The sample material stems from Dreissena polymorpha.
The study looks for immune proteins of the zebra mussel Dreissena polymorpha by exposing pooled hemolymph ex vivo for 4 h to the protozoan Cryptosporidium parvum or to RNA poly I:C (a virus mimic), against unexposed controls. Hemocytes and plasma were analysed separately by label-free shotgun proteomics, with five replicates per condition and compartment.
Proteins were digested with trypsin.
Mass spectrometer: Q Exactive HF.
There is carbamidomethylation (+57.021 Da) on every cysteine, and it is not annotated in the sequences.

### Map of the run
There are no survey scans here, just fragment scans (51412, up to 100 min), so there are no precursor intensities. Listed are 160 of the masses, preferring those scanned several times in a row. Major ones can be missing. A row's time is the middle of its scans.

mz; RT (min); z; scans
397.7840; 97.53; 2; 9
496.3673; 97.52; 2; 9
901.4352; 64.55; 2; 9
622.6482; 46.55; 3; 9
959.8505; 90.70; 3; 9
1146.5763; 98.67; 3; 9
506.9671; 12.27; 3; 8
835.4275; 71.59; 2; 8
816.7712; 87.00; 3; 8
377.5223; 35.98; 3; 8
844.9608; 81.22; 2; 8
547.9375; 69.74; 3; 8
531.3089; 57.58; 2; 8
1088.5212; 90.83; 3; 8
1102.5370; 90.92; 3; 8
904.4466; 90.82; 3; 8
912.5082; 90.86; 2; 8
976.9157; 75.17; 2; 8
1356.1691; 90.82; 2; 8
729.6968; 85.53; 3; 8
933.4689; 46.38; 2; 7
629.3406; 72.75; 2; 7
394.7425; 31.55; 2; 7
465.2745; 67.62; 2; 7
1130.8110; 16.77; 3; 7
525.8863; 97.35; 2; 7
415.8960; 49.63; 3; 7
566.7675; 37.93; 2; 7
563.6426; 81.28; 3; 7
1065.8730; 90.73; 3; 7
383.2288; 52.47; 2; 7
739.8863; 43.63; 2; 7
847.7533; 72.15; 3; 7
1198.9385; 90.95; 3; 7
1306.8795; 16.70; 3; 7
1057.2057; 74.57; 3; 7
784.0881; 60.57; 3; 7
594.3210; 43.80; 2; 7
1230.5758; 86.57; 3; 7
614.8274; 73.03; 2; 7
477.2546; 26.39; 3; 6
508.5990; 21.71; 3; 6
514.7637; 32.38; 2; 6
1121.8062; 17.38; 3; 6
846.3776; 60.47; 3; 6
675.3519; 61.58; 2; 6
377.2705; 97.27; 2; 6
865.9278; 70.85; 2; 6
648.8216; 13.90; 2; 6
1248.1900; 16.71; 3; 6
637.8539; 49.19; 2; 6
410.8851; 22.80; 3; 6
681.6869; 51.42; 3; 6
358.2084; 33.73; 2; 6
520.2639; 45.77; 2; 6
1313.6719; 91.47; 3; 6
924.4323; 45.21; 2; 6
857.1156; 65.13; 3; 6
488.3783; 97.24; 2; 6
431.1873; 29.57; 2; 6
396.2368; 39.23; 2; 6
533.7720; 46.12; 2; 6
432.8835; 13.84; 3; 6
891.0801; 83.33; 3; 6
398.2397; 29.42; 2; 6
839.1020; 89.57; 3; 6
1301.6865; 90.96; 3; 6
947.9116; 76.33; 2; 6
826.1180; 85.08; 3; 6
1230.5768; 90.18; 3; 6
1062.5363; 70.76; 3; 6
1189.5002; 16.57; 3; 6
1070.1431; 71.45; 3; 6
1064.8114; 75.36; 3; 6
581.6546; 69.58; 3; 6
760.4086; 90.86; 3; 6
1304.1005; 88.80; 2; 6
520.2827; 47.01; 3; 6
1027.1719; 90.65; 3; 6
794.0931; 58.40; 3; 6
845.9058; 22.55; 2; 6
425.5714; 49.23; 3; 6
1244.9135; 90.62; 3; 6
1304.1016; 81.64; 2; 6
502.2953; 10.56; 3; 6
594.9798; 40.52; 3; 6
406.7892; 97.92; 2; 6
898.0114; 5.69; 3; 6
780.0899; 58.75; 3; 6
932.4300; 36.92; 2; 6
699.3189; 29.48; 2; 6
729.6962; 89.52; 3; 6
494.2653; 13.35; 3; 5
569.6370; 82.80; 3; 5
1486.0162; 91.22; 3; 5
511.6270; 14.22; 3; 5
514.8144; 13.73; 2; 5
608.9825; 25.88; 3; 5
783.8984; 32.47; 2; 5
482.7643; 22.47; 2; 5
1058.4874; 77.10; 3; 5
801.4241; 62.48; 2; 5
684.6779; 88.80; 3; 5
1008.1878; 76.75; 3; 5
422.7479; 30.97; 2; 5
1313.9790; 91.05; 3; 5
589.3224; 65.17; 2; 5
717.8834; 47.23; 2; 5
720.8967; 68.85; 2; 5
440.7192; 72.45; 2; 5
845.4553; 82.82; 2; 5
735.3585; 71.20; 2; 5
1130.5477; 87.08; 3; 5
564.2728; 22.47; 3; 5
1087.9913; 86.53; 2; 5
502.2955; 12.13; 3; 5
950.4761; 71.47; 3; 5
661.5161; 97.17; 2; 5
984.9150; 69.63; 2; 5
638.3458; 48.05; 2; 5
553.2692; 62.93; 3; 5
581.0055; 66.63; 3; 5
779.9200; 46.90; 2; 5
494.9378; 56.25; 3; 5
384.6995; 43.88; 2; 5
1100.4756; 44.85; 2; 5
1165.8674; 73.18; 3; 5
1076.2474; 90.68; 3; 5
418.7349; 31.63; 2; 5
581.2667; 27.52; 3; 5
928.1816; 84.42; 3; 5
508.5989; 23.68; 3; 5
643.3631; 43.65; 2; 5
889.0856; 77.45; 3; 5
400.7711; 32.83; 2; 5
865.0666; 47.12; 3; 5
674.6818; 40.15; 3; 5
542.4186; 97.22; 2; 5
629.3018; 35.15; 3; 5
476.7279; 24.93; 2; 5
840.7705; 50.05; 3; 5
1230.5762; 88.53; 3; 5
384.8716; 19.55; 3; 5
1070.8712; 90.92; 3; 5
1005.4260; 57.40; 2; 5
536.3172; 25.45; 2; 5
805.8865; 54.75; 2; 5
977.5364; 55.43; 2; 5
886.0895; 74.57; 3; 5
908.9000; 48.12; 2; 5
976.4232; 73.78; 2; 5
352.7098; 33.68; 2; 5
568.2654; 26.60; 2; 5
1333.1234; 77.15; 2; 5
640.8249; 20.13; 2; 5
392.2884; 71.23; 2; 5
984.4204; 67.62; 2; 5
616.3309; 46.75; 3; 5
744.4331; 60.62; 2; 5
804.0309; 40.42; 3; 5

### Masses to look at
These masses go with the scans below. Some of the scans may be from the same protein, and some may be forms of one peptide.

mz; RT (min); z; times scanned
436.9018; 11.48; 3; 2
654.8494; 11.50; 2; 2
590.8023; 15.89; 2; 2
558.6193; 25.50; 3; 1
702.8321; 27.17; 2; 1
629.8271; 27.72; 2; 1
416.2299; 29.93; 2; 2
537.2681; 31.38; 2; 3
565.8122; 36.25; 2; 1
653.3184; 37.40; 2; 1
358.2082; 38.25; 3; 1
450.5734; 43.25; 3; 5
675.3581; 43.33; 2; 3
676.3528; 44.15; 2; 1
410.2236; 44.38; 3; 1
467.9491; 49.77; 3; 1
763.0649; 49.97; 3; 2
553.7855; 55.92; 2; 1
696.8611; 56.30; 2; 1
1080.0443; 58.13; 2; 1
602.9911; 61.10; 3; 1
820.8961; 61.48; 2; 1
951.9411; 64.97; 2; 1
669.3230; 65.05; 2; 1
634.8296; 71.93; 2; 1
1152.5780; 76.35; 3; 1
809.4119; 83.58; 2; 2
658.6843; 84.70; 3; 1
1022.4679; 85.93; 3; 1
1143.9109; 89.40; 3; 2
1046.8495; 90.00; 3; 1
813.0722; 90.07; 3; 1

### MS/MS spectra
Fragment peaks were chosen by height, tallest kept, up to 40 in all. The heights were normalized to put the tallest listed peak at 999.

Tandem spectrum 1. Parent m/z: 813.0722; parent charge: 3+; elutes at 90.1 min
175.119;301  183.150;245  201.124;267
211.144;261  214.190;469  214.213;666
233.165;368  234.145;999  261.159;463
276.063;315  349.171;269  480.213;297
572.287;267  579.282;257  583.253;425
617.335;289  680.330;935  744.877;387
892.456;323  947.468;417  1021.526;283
Peak assignments: y2 234.145, y3 349.171, y4 480.213, y5 579.282, y6 680.330, y9 1021.526, y13(2+) 744.877, b2 261.159, b5 617.335, b8 947.468, a2 233.165, int. IP-CO 183.150, int. TV 201.124, int. IP 211.144, int. CD 276.063, int. PPLCD 583.253
Peptide call: FLVEQGCIPPLCDLLTVMDSK at M+2 (90%)
Protein: Importin subunit alpha (DPMN_044997, A0A9D4D6W7)

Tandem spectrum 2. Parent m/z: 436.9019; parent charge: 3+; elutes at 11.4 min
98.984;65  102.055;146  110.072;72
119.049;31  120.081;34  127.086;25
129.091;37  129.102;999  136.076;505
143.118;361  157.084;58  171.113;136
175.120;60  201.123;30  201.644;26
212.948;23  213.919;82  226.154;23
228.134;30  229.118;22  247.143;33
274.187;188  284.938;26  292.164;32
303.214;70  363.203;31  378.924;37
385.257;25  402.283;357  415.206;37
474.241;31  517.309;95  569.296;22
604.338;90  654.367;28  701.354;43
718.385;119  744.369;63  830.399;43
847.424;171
Peak assignments: y2 303.214, y3 402.283, y3(2+) 201.644, y4 517.309, y5 604.338, y6 718.385, y7 847.424, b2 292.164, b3 363.203, y1-H2O 129.102, y3-NH3 385.257, y6-NH3 701.354, y7-NH3 830.399, y7-H2O(2+) 415.206, imm E 102.055, imm Y 136.076
Peptide call: YKAVENSDVRK (99%)
Protein: Integrin alpha third immunoglobulin-like domain-containing protein (DPMN_191444, A0A9D3Y2B4)

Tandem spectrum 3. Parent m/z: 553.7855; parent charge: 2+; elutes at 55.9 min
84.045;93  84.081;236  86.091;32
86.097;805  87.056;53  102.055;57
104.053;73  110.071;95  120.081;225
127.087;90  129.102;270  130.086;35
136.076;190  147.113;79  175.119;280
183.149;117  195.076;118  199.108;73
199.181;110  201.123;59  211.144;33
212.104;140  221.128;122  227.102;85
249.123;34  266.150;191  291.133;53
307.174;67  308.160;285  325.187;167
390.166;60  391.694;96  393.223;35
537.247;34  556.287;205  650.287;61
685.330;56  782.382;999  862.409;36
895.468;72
Peak assignments: y1 175.119, y3 393.223, y4 556.287, y5 685.330, y6 782.382, y6(2+) 391.694, y7 895.468, b2 212.104, b3 325.187, b2-NH3 195.076, b3-H2O 307.174, b3-NH3 308.160, a1 87.056, int. PL-CO 183.149, int. PE-CO 199.108, int. PL 211.144, int. PE 227.102, int. PEY 390.166, imm E-H2O 84.045, imm L/I 86.097, imm E 102.055, imm F 120.081, imm Y 136.076
Peptide call: NPLPEYFAR (99%)
Protein: AMP deaminase (DPMN_078197, A0A9D3YM92)

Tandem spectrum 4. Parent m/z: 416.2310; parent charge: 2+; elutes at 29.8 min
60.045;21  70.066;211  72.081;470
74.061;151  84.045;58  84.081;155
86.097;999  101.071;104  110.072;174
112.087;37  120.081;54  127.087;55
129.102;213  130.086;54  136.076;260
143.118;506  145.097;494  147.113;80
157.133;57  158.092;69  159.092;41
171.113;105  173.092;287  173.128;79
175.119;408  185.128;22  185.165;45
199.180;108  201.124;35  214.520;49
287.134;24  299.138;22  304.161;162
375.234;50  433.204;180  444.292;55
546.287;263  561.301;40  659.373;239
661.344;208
Peak assignments: y1 175.119, y2 304.161, y3 433.204, y4 546.287, y5 659.373, b2 173.092, y1-NH3 158.092, y2-NH3 287.134, a1 74.061, a2 145.097, int. AL-CO 157.133, int. AL 185.128, imm E-H2O 84.045, imm L/I 86.097, imm R-NH3 112.087
Peptide call: TALIEER (90%)
Protein: IMD domain-containing protein (DPMN_177217, A0A9D4EBR3)

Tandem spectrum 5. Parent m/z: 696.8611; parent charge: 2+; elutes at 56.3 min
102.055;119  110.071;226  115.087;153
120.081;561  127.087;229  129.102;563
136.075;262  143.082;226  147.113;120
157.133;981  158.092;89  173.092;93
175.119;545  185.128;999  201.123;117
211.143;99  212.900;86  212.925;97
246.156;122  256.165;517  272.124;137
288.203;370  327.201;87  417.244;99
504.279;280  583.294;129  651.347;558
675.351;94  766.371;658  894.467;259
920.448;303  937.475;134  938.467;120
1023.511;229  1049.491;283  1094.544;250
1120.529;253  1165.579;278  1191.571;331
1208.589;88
Peak assignments: y1 175.119, y2 288.203, y3 417.244, y4 504.279, y5 651.347, y6 766.371, y7 937.475, y10 1208.589, b2 185.128, b3 256.165, b4 327.201, y1-NH3 158.092, y7-NH3 920.448, y8-NH3 1049.491, y9-NH3 1120.529, y10-NH3 1191.571, a2 157.133, int. AA-CO 115.087, int. AA 143.082, int. AAE 272.124, imm E 102.055, imm F 120.081
Peptide call: ALAAEK(carb)DFSEIR (90%)
Protein: Integrin alpha third immunoglobulin-like domain-containing protein (DPMN_191444, A0A9D3Y2B4)

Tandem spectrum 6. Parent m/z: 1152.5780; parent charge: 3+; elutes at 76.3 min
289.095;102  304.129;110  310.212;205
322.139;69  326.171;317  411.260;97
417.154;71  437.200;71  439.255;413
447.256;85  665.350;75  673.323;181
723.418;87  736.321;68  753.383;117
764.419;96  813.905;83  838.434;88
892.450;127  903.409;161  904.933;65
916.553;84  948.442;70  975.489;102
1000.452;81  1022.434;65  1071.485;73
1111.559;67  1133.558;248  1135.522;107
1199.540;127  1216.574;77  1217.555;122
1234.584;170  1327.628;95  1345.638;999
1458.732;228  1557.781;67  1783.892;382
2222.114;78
Peak assignments: y4 447.256, y7 838.434, y8 975.489, y10 1133.558, y12 1345.638, y12(2+) 673.323, y13 1458.732, y14 1557.781, y16 1783.892, y16(2+) 892.450, y20 2222.114, y20(2+) 1111.559, b3 322.139, b9 1022.434, b10 1135.522, b11 1234.584, y12-H2O 1327.628, y17-NH3(2+) 948.442, b3-H2O 304.129, b11-H2O 1216.574, b11-NH3 1217.555, int. CQ 289.095, int. LVP 310.212, int. VEP 326.171, int. CQQ 417.154, int. PIVE 439.255, int. PIVEPE 665.350
Peptide call: YASICQQNGLVPIVEPEVLPDGTHDLYTAQK (90%)
Protein: Fructose-bisphosphate aldolase (DPMN_014978, A0A9D4NAD7)

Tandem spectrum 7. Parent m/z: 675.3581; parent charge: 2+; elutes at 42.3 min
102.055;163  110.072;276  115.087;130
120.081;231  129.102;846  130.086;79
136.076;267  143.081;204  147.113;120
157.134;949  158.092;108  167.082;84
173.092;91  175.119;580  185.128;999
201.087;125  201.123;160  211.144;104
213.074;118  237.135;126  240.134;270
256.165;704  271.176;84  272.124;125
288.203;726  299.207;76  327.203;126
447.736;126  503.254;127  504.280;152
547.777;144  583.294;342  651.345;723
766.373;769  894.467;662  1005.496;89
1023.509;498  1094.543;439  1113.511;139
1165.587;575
Relative to scan 5, this peptide measures about 43.01 Da lighter. Shared peaks include that scan's b2, b3, b4, y1, y2, y4, y5 and y6. Shifted by that mass: that scan's y7 to 894.467, y10 to 1165.587.
Peak assignments: y1 175.119, y2 288.203, y4 504.280, y5 651.345, y6 766.373, y7 894.467, y7(2+) 447.736, y8 1023.509, y9 1094.543, y9(2+) 547.777, y10 1165.587, y10(2+) 583.294, b2 185.128, b3 256.165, b4 327.203, y1-NH3 158.092, y2-NH3 271.176, y8-H2O 1005.496, y8-H2O(2+) 503.254, a2 157.134, a4 299.207, int. AA-CO 115.087, int. AA 143.081, int. AE-CO 173.092, int. AE 201.087, int. AAE 272.124, imm E 102.055, imm F 120.081
Peptide call: ALAAEKDFSEIR (99%)
Protein: Integrin alpha third immunoglobulin-like domain-containing protein (DPMN_191444, A0A9D3Y2B4)

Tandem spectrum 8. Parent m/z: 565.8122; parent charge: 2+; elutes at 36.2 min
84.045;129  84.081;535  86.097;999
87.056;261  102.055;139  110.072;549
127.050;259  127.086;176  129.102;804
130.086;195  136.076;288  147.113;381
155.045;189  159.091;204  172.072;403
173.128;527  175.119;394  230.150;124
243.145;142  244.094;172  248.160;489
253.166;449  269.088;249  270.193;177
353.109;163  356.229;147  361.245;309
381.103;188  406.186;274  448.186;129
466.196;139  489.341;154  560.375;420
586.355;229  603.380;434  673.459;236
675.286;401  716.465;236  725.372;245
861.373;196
Peak assignments: y1 147.113, y2 248.160, y3 361.245, y5 603.380, y6 716.465, b2 172.072, y1-H2O 129.102, y1-NH3 130.086, y2-H2O 230.150, y5-NH3 586.355, b2-NH3 155.045, b3-NH3 269.088, int. IAK(carb) 356.229, imm E-H2O 84.045, imm K-NH3 84.081, imm L/I 86.097, imm N 87.056, imm E 102.055
Peptide call: GNNEIAK(carb)ITK (80%)
Protein: Integrin alpha third immunoglobulin-like domain-containing protein (DPMN_191444, A0A9D3Y2B4), if the peptide is right

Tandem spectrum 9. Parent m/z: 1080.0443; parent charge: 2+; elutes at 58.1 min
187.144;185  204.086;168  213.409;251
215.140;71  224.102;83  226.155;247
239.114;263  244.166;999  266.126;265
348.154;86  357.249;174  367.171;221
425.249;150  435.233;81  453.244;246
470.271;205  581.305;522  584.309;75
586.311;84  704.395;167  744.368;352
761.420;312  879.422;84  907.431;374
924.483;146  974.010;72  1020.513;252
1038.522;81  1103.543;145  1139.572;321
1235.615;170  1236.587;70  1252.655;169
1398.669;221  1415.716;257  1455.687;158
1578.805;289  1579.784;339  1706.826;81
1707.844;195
Peak assignments: y2 244.166, y3 357.249, y6 704.395, y7 761.420, y8 924.483, y9 1038.522, y10 1139.572, y11 1252.655, y12 1415.716, y14 1706.826, b2 215.140, b4 453.244, b5 581.305, b6 744.368, b7 907.431, b8 1020.513, b10 1235.615, b11 1398.669, b12 1455.687, y2-H2O 226.155, b4-H2O 435.233, b9-H2O 1103.543, a2 187.144, a4 425.249, int. TH 239.114, int. HQ 266.126, int. PSY 348.154, int. THQ 367.171
Peptide call: TITHQYYITNYGPSYLPK (99%)
Protein: Integrin alpha third immunoglobulin-like domain-containing protein (DPMN_191444, A0A9D3Y2B4)

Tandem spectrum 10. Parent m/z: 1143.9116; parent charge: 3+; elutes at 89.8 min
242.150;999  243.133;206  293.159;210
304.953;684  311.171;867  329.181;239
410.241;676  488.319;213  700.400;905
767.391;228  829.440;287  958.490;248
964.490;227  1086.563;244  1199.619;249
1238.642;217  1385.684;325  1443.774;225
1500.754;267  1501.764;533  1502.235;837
Peak assignments: y4 488.319, y6 700.400, y7 829.440, y8 958.490, y9 1086.563, y10 1199.619, y11 1385.684, y12 1500.754, y25(2+) 1501.764, b2 242.150, b3 329.181, b3-H2O 311.171, b4-H2O 410.241, int. LE 243.133
Peptide call: QLSVPLQGLEETLQEYTDWLQEEPDKNVK (90%)
Protein: RRM domain-containing protein (DPMN_011217, A0A9D4N3M8)

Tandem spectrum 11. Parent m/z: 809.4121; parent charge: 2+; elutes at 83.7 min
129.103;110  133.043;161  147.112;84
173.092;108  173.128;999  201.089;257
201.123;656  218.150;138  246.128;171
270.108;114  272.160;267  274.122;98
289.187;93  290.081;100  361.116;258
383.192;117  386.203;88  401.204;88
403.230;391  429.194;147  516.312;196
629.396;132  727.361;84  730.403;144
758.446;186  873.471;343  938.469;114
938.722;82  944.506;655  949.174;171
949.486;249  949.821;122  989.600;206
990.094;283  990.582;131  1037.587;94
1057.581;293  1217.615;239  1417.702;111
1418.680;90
Peak assignments: y1 147.112, y2 218.150, y3 289.187, y4 403.230, y5 516.312, y6 629.396, y7 758.446, y8 873.471, y9 944.506, y10 1057.581, y11 1217.615, y13 1417.702, b2 201.123, b3 272.160, b4 401.204, y1-H2O 129.103, y4-NH3 386.203, b4-H2O 383.192, a2 173.128, int. AE-CO 173.092, int. AE 201.089, int. CL-CO 246.128, int. CL 274.122, int. EC 290.081, int. AEC 361.116, imm C(cam) 133.043
Peptide call: SIAECLADELINAAK (99%)
Protein: Small ribosomal subunit protein uS7 domain-containing protein (DPMN_147785, A0A9D4J393)

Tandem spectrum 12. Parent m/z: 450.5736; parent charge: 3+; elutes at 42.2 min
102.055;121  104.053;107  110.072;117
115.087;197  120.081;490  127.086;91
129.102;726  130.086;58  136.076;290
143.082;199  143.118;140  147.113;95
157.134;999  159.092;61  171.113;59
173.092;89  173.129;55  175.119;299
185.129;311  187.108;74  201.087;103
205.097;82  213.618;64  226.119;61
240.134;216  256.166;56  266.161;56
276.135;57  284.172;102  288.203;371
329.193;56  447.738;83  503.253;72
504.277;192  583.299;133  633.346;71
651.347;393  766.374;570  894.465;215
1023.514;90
Same neutral mass as scan 7, in a different charge state and at about the same time. The peaks in common include scan 7's y2, y4, y5, y6, y7, y7(2+), y8 and y10(2+).
Peak assignments: y1 175.119, y2 288.203, y4 504.277, y5 651.347, y6 766.374, y7 894.465, y7(2+) 447.738, y8 1023.514, y10(2+) 583.299, b2 185.129, b3 256.166, y8-H2O(2+) 503.253, a2 157.134, int. AA-CO 115.087, int. AA 143.082, int. AE-CO 173.092, int. AE 201.087, imm E 102.055, imm F 120.081
Peptide call: ALAAEKDFSEIR (99%)
Protein: Integrin alpha third immunoglobulin-like domain-containing protein (DPMN_191444, A0A9D3Y2B4)

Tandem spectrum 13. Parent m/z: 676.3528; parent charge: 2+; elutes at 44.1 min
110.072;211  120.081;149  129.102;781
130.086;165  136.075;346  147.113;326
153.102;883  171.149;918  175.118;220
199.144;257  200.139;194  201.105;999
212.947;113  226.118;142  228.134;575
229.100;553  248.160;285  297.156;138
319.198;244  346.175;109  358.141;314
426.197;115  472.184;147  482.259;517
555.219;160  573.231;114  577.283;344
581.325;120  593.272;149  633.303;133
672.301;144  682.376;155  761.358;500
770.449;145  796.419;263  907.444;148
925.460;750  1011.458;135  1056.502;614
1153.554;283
Peak assignments: y1 147.113, y2 248.160, y3 319.198, y4 482.259, y5 581.325, y6 682.376, y7 796.419, y8 925.460, y9 1056.502, y10 1153.554, y10(2+) 577.283, b2 199.144, y1-H2O 129.102, y1-NH3 130.086, y8-H2O 907.444, a2 171.149, int. PM-CO 201.105, int. PM 229.100, int. PME 358.141, int. PMEN 472.184, int. PMENT 573.231, int. PMENTV 672.301, imm Y 136.075
Peptide call: VVPMENTVYATK (99%)
Protein: Integrin alpha third immunoglobulin-like domain-containing protein (DPMN_191444, A0A9D3Y2B4)

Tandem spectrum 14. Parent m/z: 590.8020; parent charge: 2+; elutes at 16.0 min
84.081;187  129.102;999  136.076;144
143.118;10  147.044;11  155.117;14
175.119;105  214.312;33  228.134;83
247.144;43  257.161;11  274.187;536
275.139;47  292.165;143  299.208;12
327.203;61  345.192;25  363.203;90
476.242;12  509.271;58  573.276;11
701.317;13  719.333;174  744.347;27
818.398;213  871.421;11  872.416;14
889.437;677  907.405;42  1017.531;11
Against scan 2, this peptide measures about 128.09 Da lighter. Recurring here: scan 2's b2 and b3. Shifted by that mass: scan 2's y2 to 175.119 (y1 here), y3 to 274.187 (y2 here), y5 to 476.242 (y4 here), y7 to 719.333 (y6 here).
Peak assignments: y1 175.119, y2 274.187, y4 476.242, y6 719.333, y7 818.398, y8 889.437, y9 1017.531, y9(2+) 509.271, b2 292.165, b3 363.203, y2-NH3 257.161, y6-H2O 701.317, y8-H2O 871.421, y8-NH3 872.416, b2-NH3 275.139, b3-H2O 345.192, int. KAV 299.208, imm K-NH3 84.081, imm Y 136.076
Peptide call: YKAVENSDVR (99%)
Protein: Integrin alpha third immunoglobulin-like domain-containing protein (DPMN_191444, A0A9D3Y2B4)

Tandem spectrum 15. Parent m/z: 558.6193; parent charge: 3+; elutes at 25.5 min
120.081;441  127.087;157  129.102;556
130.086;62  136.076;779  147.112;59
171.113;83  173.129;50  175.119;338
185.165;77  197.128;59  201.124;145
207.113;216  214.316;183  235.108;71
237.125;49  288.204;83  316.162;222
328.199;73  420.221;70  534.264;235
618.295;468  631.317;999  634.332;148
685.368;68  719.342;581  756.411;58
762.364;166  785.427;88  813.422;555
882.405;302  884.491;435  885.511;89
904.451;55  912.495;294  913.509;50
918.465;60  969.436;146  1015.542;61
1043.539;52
Peak assignments: y1 175.119, y4 420.221, y5 534.264, y6 631.317, y6(2+) 316.162, y7 762.364, b6 685.368, b7 756.411, b8 813.422, b9 912.495, b10 1043.539, b2-NH3(2+) 127.087, a8 785.427, a9 884.491, a10 1015.542
Peptide call: IRETQGAGVMPNGTSR (99%)
Protein: S-(hydroxymethyl)glutathione dehydrogenase (DPMN_032745, A0A9D4M778)

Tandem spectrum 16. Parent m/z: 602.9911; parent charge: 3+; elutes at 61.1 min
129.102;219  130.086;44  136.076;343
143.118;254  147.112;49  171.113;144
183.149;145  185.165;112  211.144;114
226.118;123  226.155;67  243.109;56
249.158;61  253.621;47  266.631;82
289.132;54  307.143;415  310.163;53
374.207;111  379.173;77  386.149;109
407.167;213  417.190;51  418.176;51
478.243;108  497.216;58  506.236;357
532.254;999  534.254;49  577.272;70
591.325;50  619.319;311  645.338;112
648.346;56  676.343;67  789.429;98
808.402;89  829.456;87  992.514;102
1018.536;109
Peak assignments: y1 147.112, y2 307.143, y4 532.254, y4(2+) 266.631, y5 645.338, y6 808.402, y8 1018.536, b2 171.113, b6 577.272, b7 676.343, b8 789.429, y1-H2O 129.102, y1-NH3 130.086, y2-H2O 289.132, y3-H2O 417.190, y3-NH3 418.176, a2 143.118, a7 648.346, int. IP-CO 183.149, int. IP 211.144, int. PQ 226.118, int. PLY 374.207, int. PQC 386.149, int. PGDH 407.167, int. PGDHV 506.236, int. PGDHVI 619.319, imm Y 136.076
Peptide call: VAPGDHVIPLYIPQCK (99%)
Protein: S-(hydroxymethyl)glutathione dehydrogenase (DPMN_032745, A0A9D4M778)

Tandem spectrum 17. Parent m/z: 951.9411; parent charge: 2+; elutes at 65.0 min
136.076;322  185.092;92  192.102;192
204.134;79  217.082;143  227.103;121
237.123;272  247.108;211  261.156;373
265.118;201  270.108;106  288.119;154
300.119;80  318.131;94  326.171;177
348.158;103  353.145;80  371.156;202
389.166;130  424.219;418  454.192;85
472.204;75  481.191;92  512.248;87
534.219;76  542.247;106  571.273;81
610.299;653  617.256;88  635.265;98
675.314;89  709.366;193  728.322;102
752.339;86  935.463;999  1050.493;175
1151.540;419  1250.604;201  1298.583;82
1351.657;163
Peak assignments: y2 204.134, y3 261.156, y4 424.219, y5 610.299, y6 709.366, y8 935.463, y9 1050.493, y10 1151.540, y11 1250.604, y12 1351.657, b2 265.118, b4 481.191, b2-H2O 247.108, b3-H2O 348.158, b5-H2O 534.219, b6-H2O 635.265, a2 237.123, int. TN(deam) 217.082, int. PE 227.103, int. TN(deam)A-H2O 270.108, int. TN(deam)A 288.119, int. TTN(deam)-H2O 300.119, int. TTN(deam) 318.131, int. PEV 326.171, int. TTN(deam)A 389.166, int. PEVW 512.248, int. PEVWY 675.314, imm Y 136.076
Peptide call: YTTN(deam)ATVTDPEVWYGGK (99%)
Protein: Integrin alpha third immunoglobulin-like domain-containing protein (DPMN_191444, A0A9D3Y2B4)

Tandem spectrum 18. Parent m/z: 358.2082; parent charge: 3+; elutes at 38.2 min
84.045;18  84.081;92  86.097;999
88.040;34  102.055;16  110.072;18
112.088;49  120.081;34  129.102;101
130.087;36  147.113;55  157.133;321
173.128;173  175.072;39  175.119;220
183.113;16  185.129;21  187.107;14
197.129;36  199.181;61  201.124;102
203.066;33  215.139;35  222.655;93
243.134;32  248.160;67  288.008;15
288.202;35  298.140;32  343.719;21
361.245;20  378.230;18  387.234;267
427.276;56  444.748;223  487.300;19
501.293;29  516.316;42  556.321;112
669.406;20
Peak assignments: y1 175.119, y3(2+) 222.655, y5(2+) 343.719, y6(2+) 387.234, y7(2+) 444.748, y8(2+) 501.293, b2 185.129, y3-NH3 427.276, y4-NH3 556.321, y5-NH3 669.406, y6-H2O(2+) 378.230, a2 157.133, int. SL-CO 173.128, int. DS-CO 175.072, int. SL-H2O 183.113, int. SL 201.124, int. DS 203.066, int. LE-CO 215.139, int. LE 243.134, imm E-H2O 84.045, imm L/I 86.097, imm D 88.040, imm E 102.055, imm R-NH3 112.088
Peptide call: ALDSLELRR (95%)
Protein: Importin subunit alpha (DPMN_044997, A0A9D4D6W7)

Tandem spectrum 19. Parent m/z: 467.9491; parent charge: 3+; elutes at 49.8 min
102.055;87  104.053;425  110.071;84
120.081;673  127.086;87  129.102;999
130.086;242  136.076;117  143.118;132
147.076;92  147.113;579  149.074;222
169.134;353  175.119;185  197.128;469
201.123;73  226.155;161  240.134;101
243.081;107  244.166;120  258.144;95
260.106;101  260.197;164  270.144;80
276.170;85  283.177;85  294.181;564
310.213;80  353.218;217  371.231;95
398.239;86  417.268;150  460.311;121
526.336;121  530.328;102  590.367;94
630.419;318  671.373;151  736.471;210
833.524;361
Peak assignments: y1 147.113, y2 244.166, y5 526.336, y7 736.471, y8 833.524, y8(2+) 417.268, b2 260.106, y1-H2O 129.102, y1-NH3 130.086, y2-H2O 226.155, b2-NH3 243.081, int. GPK 283.177, int. PVL 310.213, int. PPLGPK 590.367, imm M 104.053
Peptide call: MQPVLPPLGPKPK (99%)
Protein: IMD domain-containing protein (DPMN_177217, A0A9D4EBR3)

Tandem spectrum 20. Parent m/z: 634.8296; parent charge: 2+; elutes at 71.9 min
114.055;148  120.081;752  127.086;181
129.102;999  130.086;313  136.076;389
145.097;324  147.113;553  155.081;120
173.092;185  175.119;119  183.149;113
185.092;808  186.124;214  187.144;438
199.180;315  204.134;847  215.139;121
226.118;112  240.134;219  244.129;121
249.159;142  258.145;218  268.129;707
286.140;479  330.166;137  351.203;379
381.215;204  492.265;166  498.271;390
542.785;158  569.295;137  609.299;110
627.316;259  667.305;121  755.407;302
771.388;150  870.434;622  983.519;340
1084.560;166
Peak assignments: y1 147.113, y2 204.134, y3 351.203, y4 498.271, y5 627.316, y6 755.407, y7 870.434, y8 983.519, y8(2+) 492.265, y9 1084.560, y9(2+) 542.785, b1 114.055, b2 185.092, b3 286.140, b7 771.388, y1-H2O 129.102, y1-NH3 130.086, y2-H2O 186.124, y5-H2O 609.299, y10-H2O(2+) 569.295, b3-H2O 268.129, b4-H2O 381.215, a3 258.145, int. AT-CO 145.097, int. AT-H2O 155.081, int. AT 173.092, int. TL-CO 187.144, int. TL 215.139, int. DK 244.129, int. TLD 330.166, imm F 120.081
Peptide call: (ac)-AATLDKEFFGK (99%)
Protein: Aldose 1-epimerase (DPMN_086920, A0A9D4KT75)

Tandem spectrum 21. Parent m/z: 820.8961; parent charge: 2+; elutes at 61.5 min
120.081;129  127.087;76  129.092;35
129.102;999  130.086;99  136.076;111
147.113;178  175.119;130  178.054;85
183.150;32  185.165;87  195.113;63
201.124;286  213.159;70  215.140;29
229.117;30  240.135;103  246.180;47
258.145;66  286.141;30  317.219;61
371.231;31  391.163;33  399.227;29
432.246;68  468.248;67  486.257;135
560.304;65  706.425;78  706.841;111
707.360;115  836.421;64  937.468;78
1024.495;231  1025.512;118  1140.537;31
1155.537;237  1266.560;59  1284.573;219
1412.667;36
Peak assignments: y1 147.113, y2 246.180, y3 317.219, y4 432.246, y5 560.304, y7 836.421, y8 937.468, y9 1024.495, y10 1155.537, y11 1284.573, y12 1412.667, y12(2+) 706.841, b2 229.117, b4 486.257, y1-H2O 129.102, y1-NH3 130.086, y11-H2O 1266.560, b4-H2O 468.248, a2 201.124, int. KE-H2O 240.135, int. KE 258.145, int. DAV 286.141, int. IKE 371.231, int. FQD 391.163, imm F 120.081
Peptide call: DIKEMSTEFQDAVK (99%)
Protein: proton-translocating NAD(P)(+) transhydrogenase (DPMN_020979, A0A9D4NLG1)

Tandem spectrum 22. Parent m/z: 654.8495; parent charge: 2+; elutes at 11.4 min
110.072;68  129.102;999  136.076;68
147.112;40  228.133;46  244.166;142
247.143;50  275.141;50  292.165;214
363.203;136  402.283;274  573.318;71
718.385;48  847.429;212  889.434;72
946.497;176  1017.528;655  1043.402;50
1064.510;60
Same neutral mass as scan 2, in a different charge state and at about the same time. The peaks in common include that scan's b2, b3, y3, y6 and y7.
Peak assignments: y1 147.112, y3 402.283, y6 718.385, y7 847.429, y8 946.497, y9 1017.528, y10(2+) 573.318, b2 292.165, b3 363.203, y1-H2O 129.102, b2-NH3 275.141, imm Y 136.076
Peptide call: YKAVENSDVRK (99%)
Protein: Integrin alpha third immunoglobulin-like domain-containing protein (DPMN_191444, A0A9D3Y2B4)

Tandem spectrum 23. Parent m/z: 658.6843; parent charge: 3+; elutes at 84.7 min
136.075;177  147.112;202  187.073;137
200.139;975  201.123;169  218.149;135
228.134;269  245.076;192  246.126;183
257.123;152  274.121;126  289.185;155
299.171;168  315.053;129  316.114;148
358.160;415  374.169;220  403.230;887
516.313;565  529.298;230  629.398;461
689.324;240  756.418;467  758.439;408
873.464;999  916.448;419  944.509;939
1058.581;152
Peak assignments: y1 147.112, y2 218.149, y3 289.185, y4 403.230, y5 516.313, y6 629.398, y7 758.439, y8 873.464, y9 944.509, y10(2+) 529.298, b2 228.134, b7 756.418, b8 916.448, y2-NH3 201.123, a2 200.139, int. AD 187.073, int. DE 245.076, int. CL-CO 246.126, int. NAA 257.123, int. CL 274.121, int. INA 299.171, int. ADE 316.114, int. DEL 358.160
Peptide call: NIKSIAECLADELINAAK at M+1 (99%)
Protein: Small ribosomal subunit protein uS7 domain-containing protein (DPMN_147785, A0A9D4J393)

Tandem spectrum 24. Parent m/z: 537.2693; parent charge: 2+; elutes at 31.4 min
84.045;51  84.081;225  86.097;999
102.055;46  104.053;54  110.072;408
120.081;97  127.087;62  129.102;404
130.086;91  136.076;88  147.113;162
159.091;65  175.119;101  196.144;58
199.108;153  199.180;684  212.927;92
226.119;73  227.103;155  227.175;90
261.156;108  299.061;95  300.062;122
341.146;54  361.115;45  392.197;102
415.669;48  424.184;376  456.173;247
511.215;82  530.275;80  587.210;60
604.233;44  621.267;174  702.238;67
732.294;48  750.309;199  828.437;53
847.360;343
Peak assignments: y1 147.113, y2 261.156, y3 392.197, y5 621.267, y6 750.309, y7 847.360, y7(2+) 424.184, b2 227.175, y1-H2O 129.102, y1-NH3 130.086, y6-H2O 732.294, y7-NH3(2+) 415.669, a2 199.180, int. PE-CO 199.108, int. PE 227.103, int. PEN 341.146, int. NDM 361.115, int. PEND 456.173, int. PENDM 587.210, imm E-H2O 84.045, imm K-NH3 84.081, imm L/I 86.097, imm E 102.055, imm M 104.053
Peptide call: LIPENDMNK (99%)
Protein: Integrin alpha third immunoglobulin-like domain-containing protein (DPMN_191444, A0A9D3Y2B4)

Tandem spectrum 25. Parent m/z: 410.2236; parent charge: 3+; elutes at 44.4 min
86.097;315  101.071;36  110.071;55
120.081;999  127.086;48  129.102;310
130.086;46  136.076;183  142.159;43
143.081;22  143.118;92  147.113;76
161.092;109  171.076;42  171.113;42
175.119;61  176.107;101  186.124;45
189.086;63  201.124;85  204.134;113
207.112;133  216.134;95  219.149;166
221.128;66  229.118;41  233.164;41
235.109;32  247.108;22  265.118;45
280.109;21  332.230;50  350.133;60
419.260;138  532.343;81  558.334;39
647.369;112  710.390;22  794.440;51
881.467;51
Peak assignments: y1 147.113, y2 204.134, y3 332.230, y4 419.260, y5 532.343, y6 647.369, y7 794.440, y8 881.467, y1-H2O 129.102, y1-NH3 130.086, y2-H2O 186.124, a2 219.149, int. TS-CO 161.092, int. TS-H2O 171.076, int. TS 189.086, int. IS 201.124, int. SF-CO 207.112, int. SK 216.134, int. DI 229.118, int. SF 235.109, int. SFD 350.133, imm L/I 86.097, imm F 120.081
Peptide call: VFTSFDISKGK (99%)
Protein: Integrin alpha third immunoglobulin-like domain-containing protein (DPMN_191444, A0A9D3Y2B4)

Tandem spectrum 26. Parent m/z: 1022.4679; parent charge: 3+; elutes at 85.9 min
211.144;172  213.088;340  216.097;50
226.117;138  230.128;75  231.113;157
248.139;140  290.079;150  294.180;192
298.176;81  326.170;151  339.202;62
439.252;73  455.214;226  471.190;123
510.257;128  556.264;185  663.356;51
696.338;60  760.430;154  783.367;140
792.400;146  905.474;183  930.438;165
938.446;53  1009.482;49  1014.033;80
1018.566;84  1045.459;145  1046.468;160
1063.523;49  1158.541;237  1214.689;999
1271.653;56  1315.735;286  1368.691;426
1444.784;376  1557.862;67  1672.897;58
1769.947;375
Peak assignments: y2 294.180, y4 510.257, y5 696.338, y6 783.367, y7 930.438, y8 1045.459, y9 1158.541, y10 1271.653, y11 1368.691, y8 isotope 1046.468
Peptide call: GVTNTNQGSVSAECEYPLLDFSWTDFK (90%)
Protein: Integrin alpha third immunoglobulin-like domain-containing protein (DPMN_191444, A0A9D3Y2B4)
Probably co-isolated: QFPDIETPVLIEAAQFAR, 2+, precursor 1023.04. Ions: y6 663.356, y7 792.400, y9 1018.566, y11 1214.689, y12 1315.735, y13 1444.784, y14 1557.862, y15 1672.897, y16 1769.947

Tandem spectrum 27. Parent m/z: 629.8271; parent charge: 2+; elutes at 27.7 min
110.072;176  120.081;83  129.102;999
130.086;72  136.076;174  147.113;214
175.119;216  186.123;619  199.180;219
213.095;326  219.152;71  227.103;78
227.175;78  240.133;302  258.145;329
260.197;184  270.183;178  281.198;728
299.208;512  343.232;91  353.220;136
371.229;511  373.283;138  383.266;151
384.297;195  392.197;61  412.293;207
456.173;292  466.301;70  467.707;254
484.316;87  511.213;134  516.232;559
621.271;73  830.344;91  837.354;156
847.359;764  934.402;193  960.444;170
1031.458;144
Compared with scan 24, this peptide measures about 185.12 Da heavier. Shared peaks include that scan's y1, y3, y5 and y7. Moved by the same mass: that scan's b2 to 412.293 (b4 here).
Peak assignments: y1 147.113, y3 392.197, y5 621.271, y7 847.359, y8 960.444, b2 186.123, b3 299.208, b4 412.293, y1-H2O 129.102, y1-NH3 130.086, y7-NH3 830.344, b3-H2O 281.198, a4 384.297, int. PEND 456.173
Peptide call: GKLIPENDMNK (99%)
Protein: Integrin alpha third immunoglobulin-like domain-containing protein (DPMN_191444, A0A9D3Y2B4)

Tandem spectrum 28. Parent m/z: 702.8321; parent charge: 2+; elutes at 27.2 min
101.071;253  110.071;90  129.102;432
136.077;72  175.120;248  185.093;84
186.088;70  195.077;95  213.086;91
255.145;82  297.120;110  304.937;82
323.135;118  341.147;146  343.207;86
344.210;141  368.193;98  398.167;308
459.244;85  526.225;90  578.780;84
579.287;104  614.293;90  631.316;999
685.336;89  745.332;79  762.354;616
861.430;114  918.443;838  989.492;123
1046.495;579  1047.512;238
Relative to scan 15, the neutral mass is about 269.19 Da lighter. The peaks in common include that scan's y1, y6 and y7.
Peak assignments: y1 175.120, y6 631.316, y7 762.354, y8 861.430, y9 918.443, y10 989.492, y11 1046.495, y6-NH3 614.293, y7-NH3 745.332, y12-H2O(2+) 578.780, b2-H2O 213.086, b3-H2O 341.147, b4-H2O 398.167, b6-H2O 526.225, int. QG 186.088, imm Q 101.071
Peptide call: ETQGAGVMPNGTSR (99%)
Protein: S-(hydroxymethyl)glutathione dehydrogenase (DPMN_032745, A0A9D4M778)

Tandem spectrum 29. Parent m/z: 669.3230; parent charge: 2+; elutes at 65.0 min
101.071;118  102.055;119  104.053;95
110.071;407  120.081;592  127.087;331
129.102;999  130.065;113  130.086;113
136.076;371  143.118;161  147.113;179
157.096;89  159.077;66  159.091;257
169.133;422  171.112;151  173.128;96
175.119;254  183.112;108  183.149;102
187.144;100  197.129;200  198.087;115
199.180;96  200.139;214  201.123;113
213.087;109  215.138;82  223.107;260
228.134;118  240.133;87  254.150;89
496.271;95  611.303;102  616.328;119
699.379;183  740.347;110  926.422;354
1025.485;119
Peak assignments: y1 147.113, y4 496.271, y5 611.303, y6 740.347, y7 926.422, y8 1025.485, y1-H2O 129.102, y1-NH3 130.086, b3-H2O 198.087, imm E 102.055, imm F 120.081, imm W 159.091
Peptide call: GSAPVWEDFTTK (99%)
Protein: IMD domain-containing protein (DPMN_177217, A0A9D4EBR3)

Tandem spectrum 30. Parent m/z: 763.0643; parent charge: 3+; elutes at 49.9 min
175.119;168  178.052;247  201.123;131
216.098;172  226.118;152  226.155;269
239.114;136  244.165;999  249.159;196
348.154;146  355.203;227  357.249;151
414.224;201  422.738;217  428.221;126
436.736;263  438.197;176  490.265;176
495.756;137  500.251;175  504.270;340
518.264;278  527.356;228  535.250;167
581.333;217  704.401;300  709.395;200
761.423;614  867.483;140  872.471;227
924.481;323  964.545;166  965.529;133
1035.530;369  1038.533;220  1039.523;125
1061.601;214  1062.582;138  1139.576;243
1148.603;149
Compared with scan 9, the neutral mass is about 128.10 Da heavier. Recurring here: that scan's y2, y3, y6, y7, y8, y9 and y10. Shifted by that mass: scan 9's b4 to 581.333 (b5 here), b5 to 709.395 (b6 here), b6 to 872.471 (b7 here), b7 to 1035.530 (b8 here), b8 to 1148.603 (b9 here).
Peak assignments: y2 244.165, y3 357.249, y6 704.401, y7 761.423, y8 924.481, y9 1038.533, y10 1139.576, b5 581.333, b6 709.395, b6(2+) 355.203, b7 872.471, b7(2+) 436.736, b8 1035.530, b8(2+) 518.264, b9 1148.603, y2-H2O 226.155, b7-NH3(2+) 428.221, int. TN 216.098, int. TH 239.114, int. PSY 348.154
Peptide call: KTITHQYYITNYGPSYLPK (99%)
Protein: Integrin alpha third immunoglobulin-like domain-containing protein (DPMN_191444, A0A9D3Y2B4)

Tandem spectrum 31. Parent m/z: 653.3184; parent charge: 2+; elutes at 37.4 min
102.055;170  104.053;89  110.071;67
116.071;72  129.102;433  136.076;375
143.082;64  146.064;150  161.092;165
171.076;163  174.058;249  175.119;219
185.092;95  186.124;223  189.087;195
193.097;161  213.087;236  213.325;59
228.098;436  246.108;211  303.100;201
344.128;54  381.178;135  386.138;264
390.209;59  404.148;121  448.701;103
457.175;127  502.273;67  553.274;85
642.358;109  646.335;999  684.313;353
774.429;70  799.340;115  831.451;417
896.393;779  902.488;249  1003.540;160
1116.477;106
Peak assignments: y1 175.119, y5 646.335, y6 774.429, y7 831.451, y8 902.488, y9 1003.540, y9(2+) 502.273, b1 174.058, b2 303.100, b3 404.148, b3-H2O 386.138, b4-H2O 457.175, a1 146.064, int. GK 186.124, imm E 102.055, imm M 104.053
Peptide call: (ac)-METAGKPITCR (99%)
Protein: S-(hydroxymethyl)glutathione dehydrogenase (DPMN_032745, A0A9D4M778)

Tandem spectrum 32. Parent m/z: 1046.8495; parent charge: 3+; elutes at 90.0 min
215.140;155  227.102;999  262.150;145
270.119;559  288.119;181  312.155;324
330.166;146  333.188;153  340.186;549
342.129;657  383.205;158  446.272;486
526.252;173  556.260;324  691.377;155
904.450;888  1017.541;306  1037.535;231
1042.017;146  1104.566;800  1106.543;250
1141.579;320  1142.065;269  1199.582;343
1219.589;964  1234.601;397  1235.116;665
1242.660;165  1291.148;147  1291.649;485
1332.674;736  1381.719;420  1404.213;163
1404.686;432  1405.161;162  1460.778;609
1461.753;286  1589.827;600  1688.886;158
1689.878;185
Peak assignments: y2 262.150, y3 333.188, y4 446.272, y8 904.450, y9 1017.541, y10 1104.566, y11 1219.589, y12 1332.674, y13 1460.778, y14 1589.827, y15 1688.886, y20(2+) 1141.579, y22(2+) 1234.601, y23(2+) 1291.148, y25(2+) 1404.213, b2 215.140, b3 330.166, b5 556.260, b3-H2O 312.155, int. PE 227.102, int. PEI 340.186, int. DPE 342.129, int. PEIAD 526.252, y23(2+) isotope 1291.649, y15 isotope 1689.878
Peptide call: LTDPEIADSIDFMVEKLDSLSQQDLASR at M+2 (99%)
Protein: Maspardin (DPMN_111673, A0A9D4KEA8)

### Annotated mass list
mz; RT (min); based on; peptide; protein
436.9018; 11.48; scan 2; YKAVENSDVRK; Integrin alpha third immunoglobulin-like domain-containing protein (A0A9D3Y2B4)
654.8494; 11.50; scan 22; YKAVENSDVRK; Integrin alpha third immunoglobulin-like domain-containing protein (A0A9D3Y2B4)
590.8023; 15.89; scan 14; YKAVENSDVR; Integrin alpha third immunoglobulin-like domain-containing protein (A0A9D3Y2B4)
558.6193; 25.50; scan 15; IRETQGAGVMPNGTSR; S-(hydroxymethyl)glutathione dehydrogenase (A0A9D4M778)
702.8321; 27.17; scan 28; ETQGAGVMPNGTSR; S-(hydroxymethyl)glutathione dehydrogenase (A0A9D4M778)
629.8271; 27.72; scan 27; GKLIPENDMNK; Integrin alpha third immunoglobulin-like domain-containing protein (A0A9D3Y2B4)
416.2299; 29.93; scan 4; TALIEER; IMD domain-containing protein (A0A9D4EBR3)
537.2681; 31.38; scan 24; LIPENDMNK; Integrin alpha third immunoglobulin-like domain-containing protein (A0A9D3Y2B4)
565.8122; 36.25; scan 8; GNNEIAK(carb)ITK (uncertain); Integrin alpha third immunoglobulin-like domain-containing protein (A0A9D3Y2B4), if the peptide is right
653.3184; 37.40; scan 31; (ac)-METAGKPITCR; S-(hydroxymethyl)glutathione dehydrogenase (A0A9D4M778)
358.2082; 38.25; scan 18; ALDSLELRR; Importin subunit alpha (A0A9D4D6W7)
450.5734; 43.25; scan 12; ALAAEKDFSEIR; Integrin alpha third immunoglobulin-like domain-containing protein (A0A9D3Y2B4)
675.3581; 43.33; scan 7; ALAAEKDFSEIR; Integrin alpha third immunoglobulin-like domain-containing protein (A0A9D3Y2B4)
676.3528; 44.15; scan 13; VVPMENTVYATK; Integrin alpha third immunoglobulin-like domain-containing protein (A0A9D3Y2B4)
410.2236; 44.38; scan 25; VFTSFDISKGK; Integrin alpha third immunoglobulin-like domain-containing protein (A0A9D3Y2B4)
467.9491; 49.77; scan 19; MQPVLPPLGPKPK; IMD domain-containing protein (A0A9D4EBR3)
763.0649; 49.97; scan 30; KTITHQYYITNYGPSYLPK; Integrin alpha third immunoglobulin-like domain-containing protein (A0A9D3Y2B4)
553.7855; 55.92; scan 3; NPLPEYFAR; AMP deaminase (A0A9D3YM92)
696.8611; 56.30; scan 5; ALAAEK(carb)DFSEIR; Integrin alpha third immunoglobulin-like domain-containing protein (A0A9D3Y2B4)
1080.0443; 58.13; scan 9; TITHQYYITNYGPSYLPK; Integrin alpha third immunoglobulin-like domain-containing protein (A0A9D3Y2B4)
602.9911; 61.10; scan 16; VAPGDHVIPLYIPQCK; S-(hydroxymethyl)glutathione dehydrogenase (A0A9D4M778)
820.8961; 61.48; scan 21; DIKEMSTEFQDAVK; proton-translocating NAD(P)(+) transhydrogenase (A0A9D4NLG1)
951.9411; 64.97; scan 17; YTTN(deam)ATVTDPEVWYGGK; Integrin alpha third immunoglobulin-like domain-containing protein (A0A9D3Y2B4)
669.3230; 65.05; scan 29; GSAPVWEDFTTK; IMD domain-containing protein (A0A9D4EBR3)
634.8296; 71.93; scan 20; (ac)-AATLDKEFFGK; Aldose 1-epimerase (A0A9D4KT75)
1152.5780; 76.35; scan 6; YASICQQNGLVPIVEPEVLPDGTHDLYTAQK; Fructose-bisphosphate aldolase (A0A9D4NAD7)
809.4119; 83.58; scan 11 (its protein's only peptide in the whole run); SIAECLADELINAAK; Small ribosomal subunit protein uS7 domain-containing protein (A0A9D4J393) (rests on one peptide)
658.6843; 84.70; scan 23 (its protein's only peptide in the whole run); NIKSIAECLADELINAAK at M+1; Small ribosomal subunit protein uS7 domain-containing protein (A0A9D4J393) (rests on one peptide)
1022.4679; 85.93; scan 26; GVTNTNQGSVSAECEYPLLDFSWTDFK; Integrin alpha third immunoglobulin-like domain-containing protein (A0A9D3Y2B4)
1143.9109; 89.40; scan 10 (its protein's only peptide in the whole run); QLSVPLQGLEETLQEYTDWLQEEPDKNVK; RRM domain-containing protein (A0A9D4N3M8) (rests on one peptide)
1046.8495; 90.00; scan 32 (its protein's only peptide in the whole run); LTDPEIADSIDFMVEKLDSLSQQDLASR at M+2; Maspardin (A0A9D4KEA8) (rests on one peptide)
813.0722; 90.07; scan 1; FLVEQGCIPPLCDLLTVMDSK at M+2; Importin subunit alpha (A0A9D4D6W7)

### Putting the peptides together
- Scans 1 and 18: 2 peptides of Importin subunit alpha (DPMN_044997, A0A9D4D6W7). These scans cover residues 18-26 and 414-434 of its 534 residues.
- Scans 2, 5, 7, 9, 12, 13, 14, 17, 22, 24, 25, 26, 27 and 30: 11 peptides of Integrin alpha third immunoglobulin-like domain-containing protein (DPMN_191444, A0A9D3Y2B4). These scans cover residues 54-80, 95-114, 165-193 and 311-351 of its 445 residues. Scan 8 may belong here too.
- Scans 4, 19 and 29: 3 peptides of IMD domain-containing protein (DPMN_177217, A0A9D4EBR3). These scans cover residues 1-12, 162-168 and 447-459 of its 886 residues.
- Scans 11 and 23: 2 peptides of Small ribosomal subunit protein uS7 domain-containing protein (DPMN_147785, A0A9D4J393). These scans cover residues 22-39 of its 77 residues.
- Scans 15, 16, 28 and 31: 4 peptides of S-(hydroxymethyl)glutathione dehydrogenase (DPMN_032745, A0A9D4M778). These scans cover residues 1-11, 85-100 and 116-131 of its 377 residues.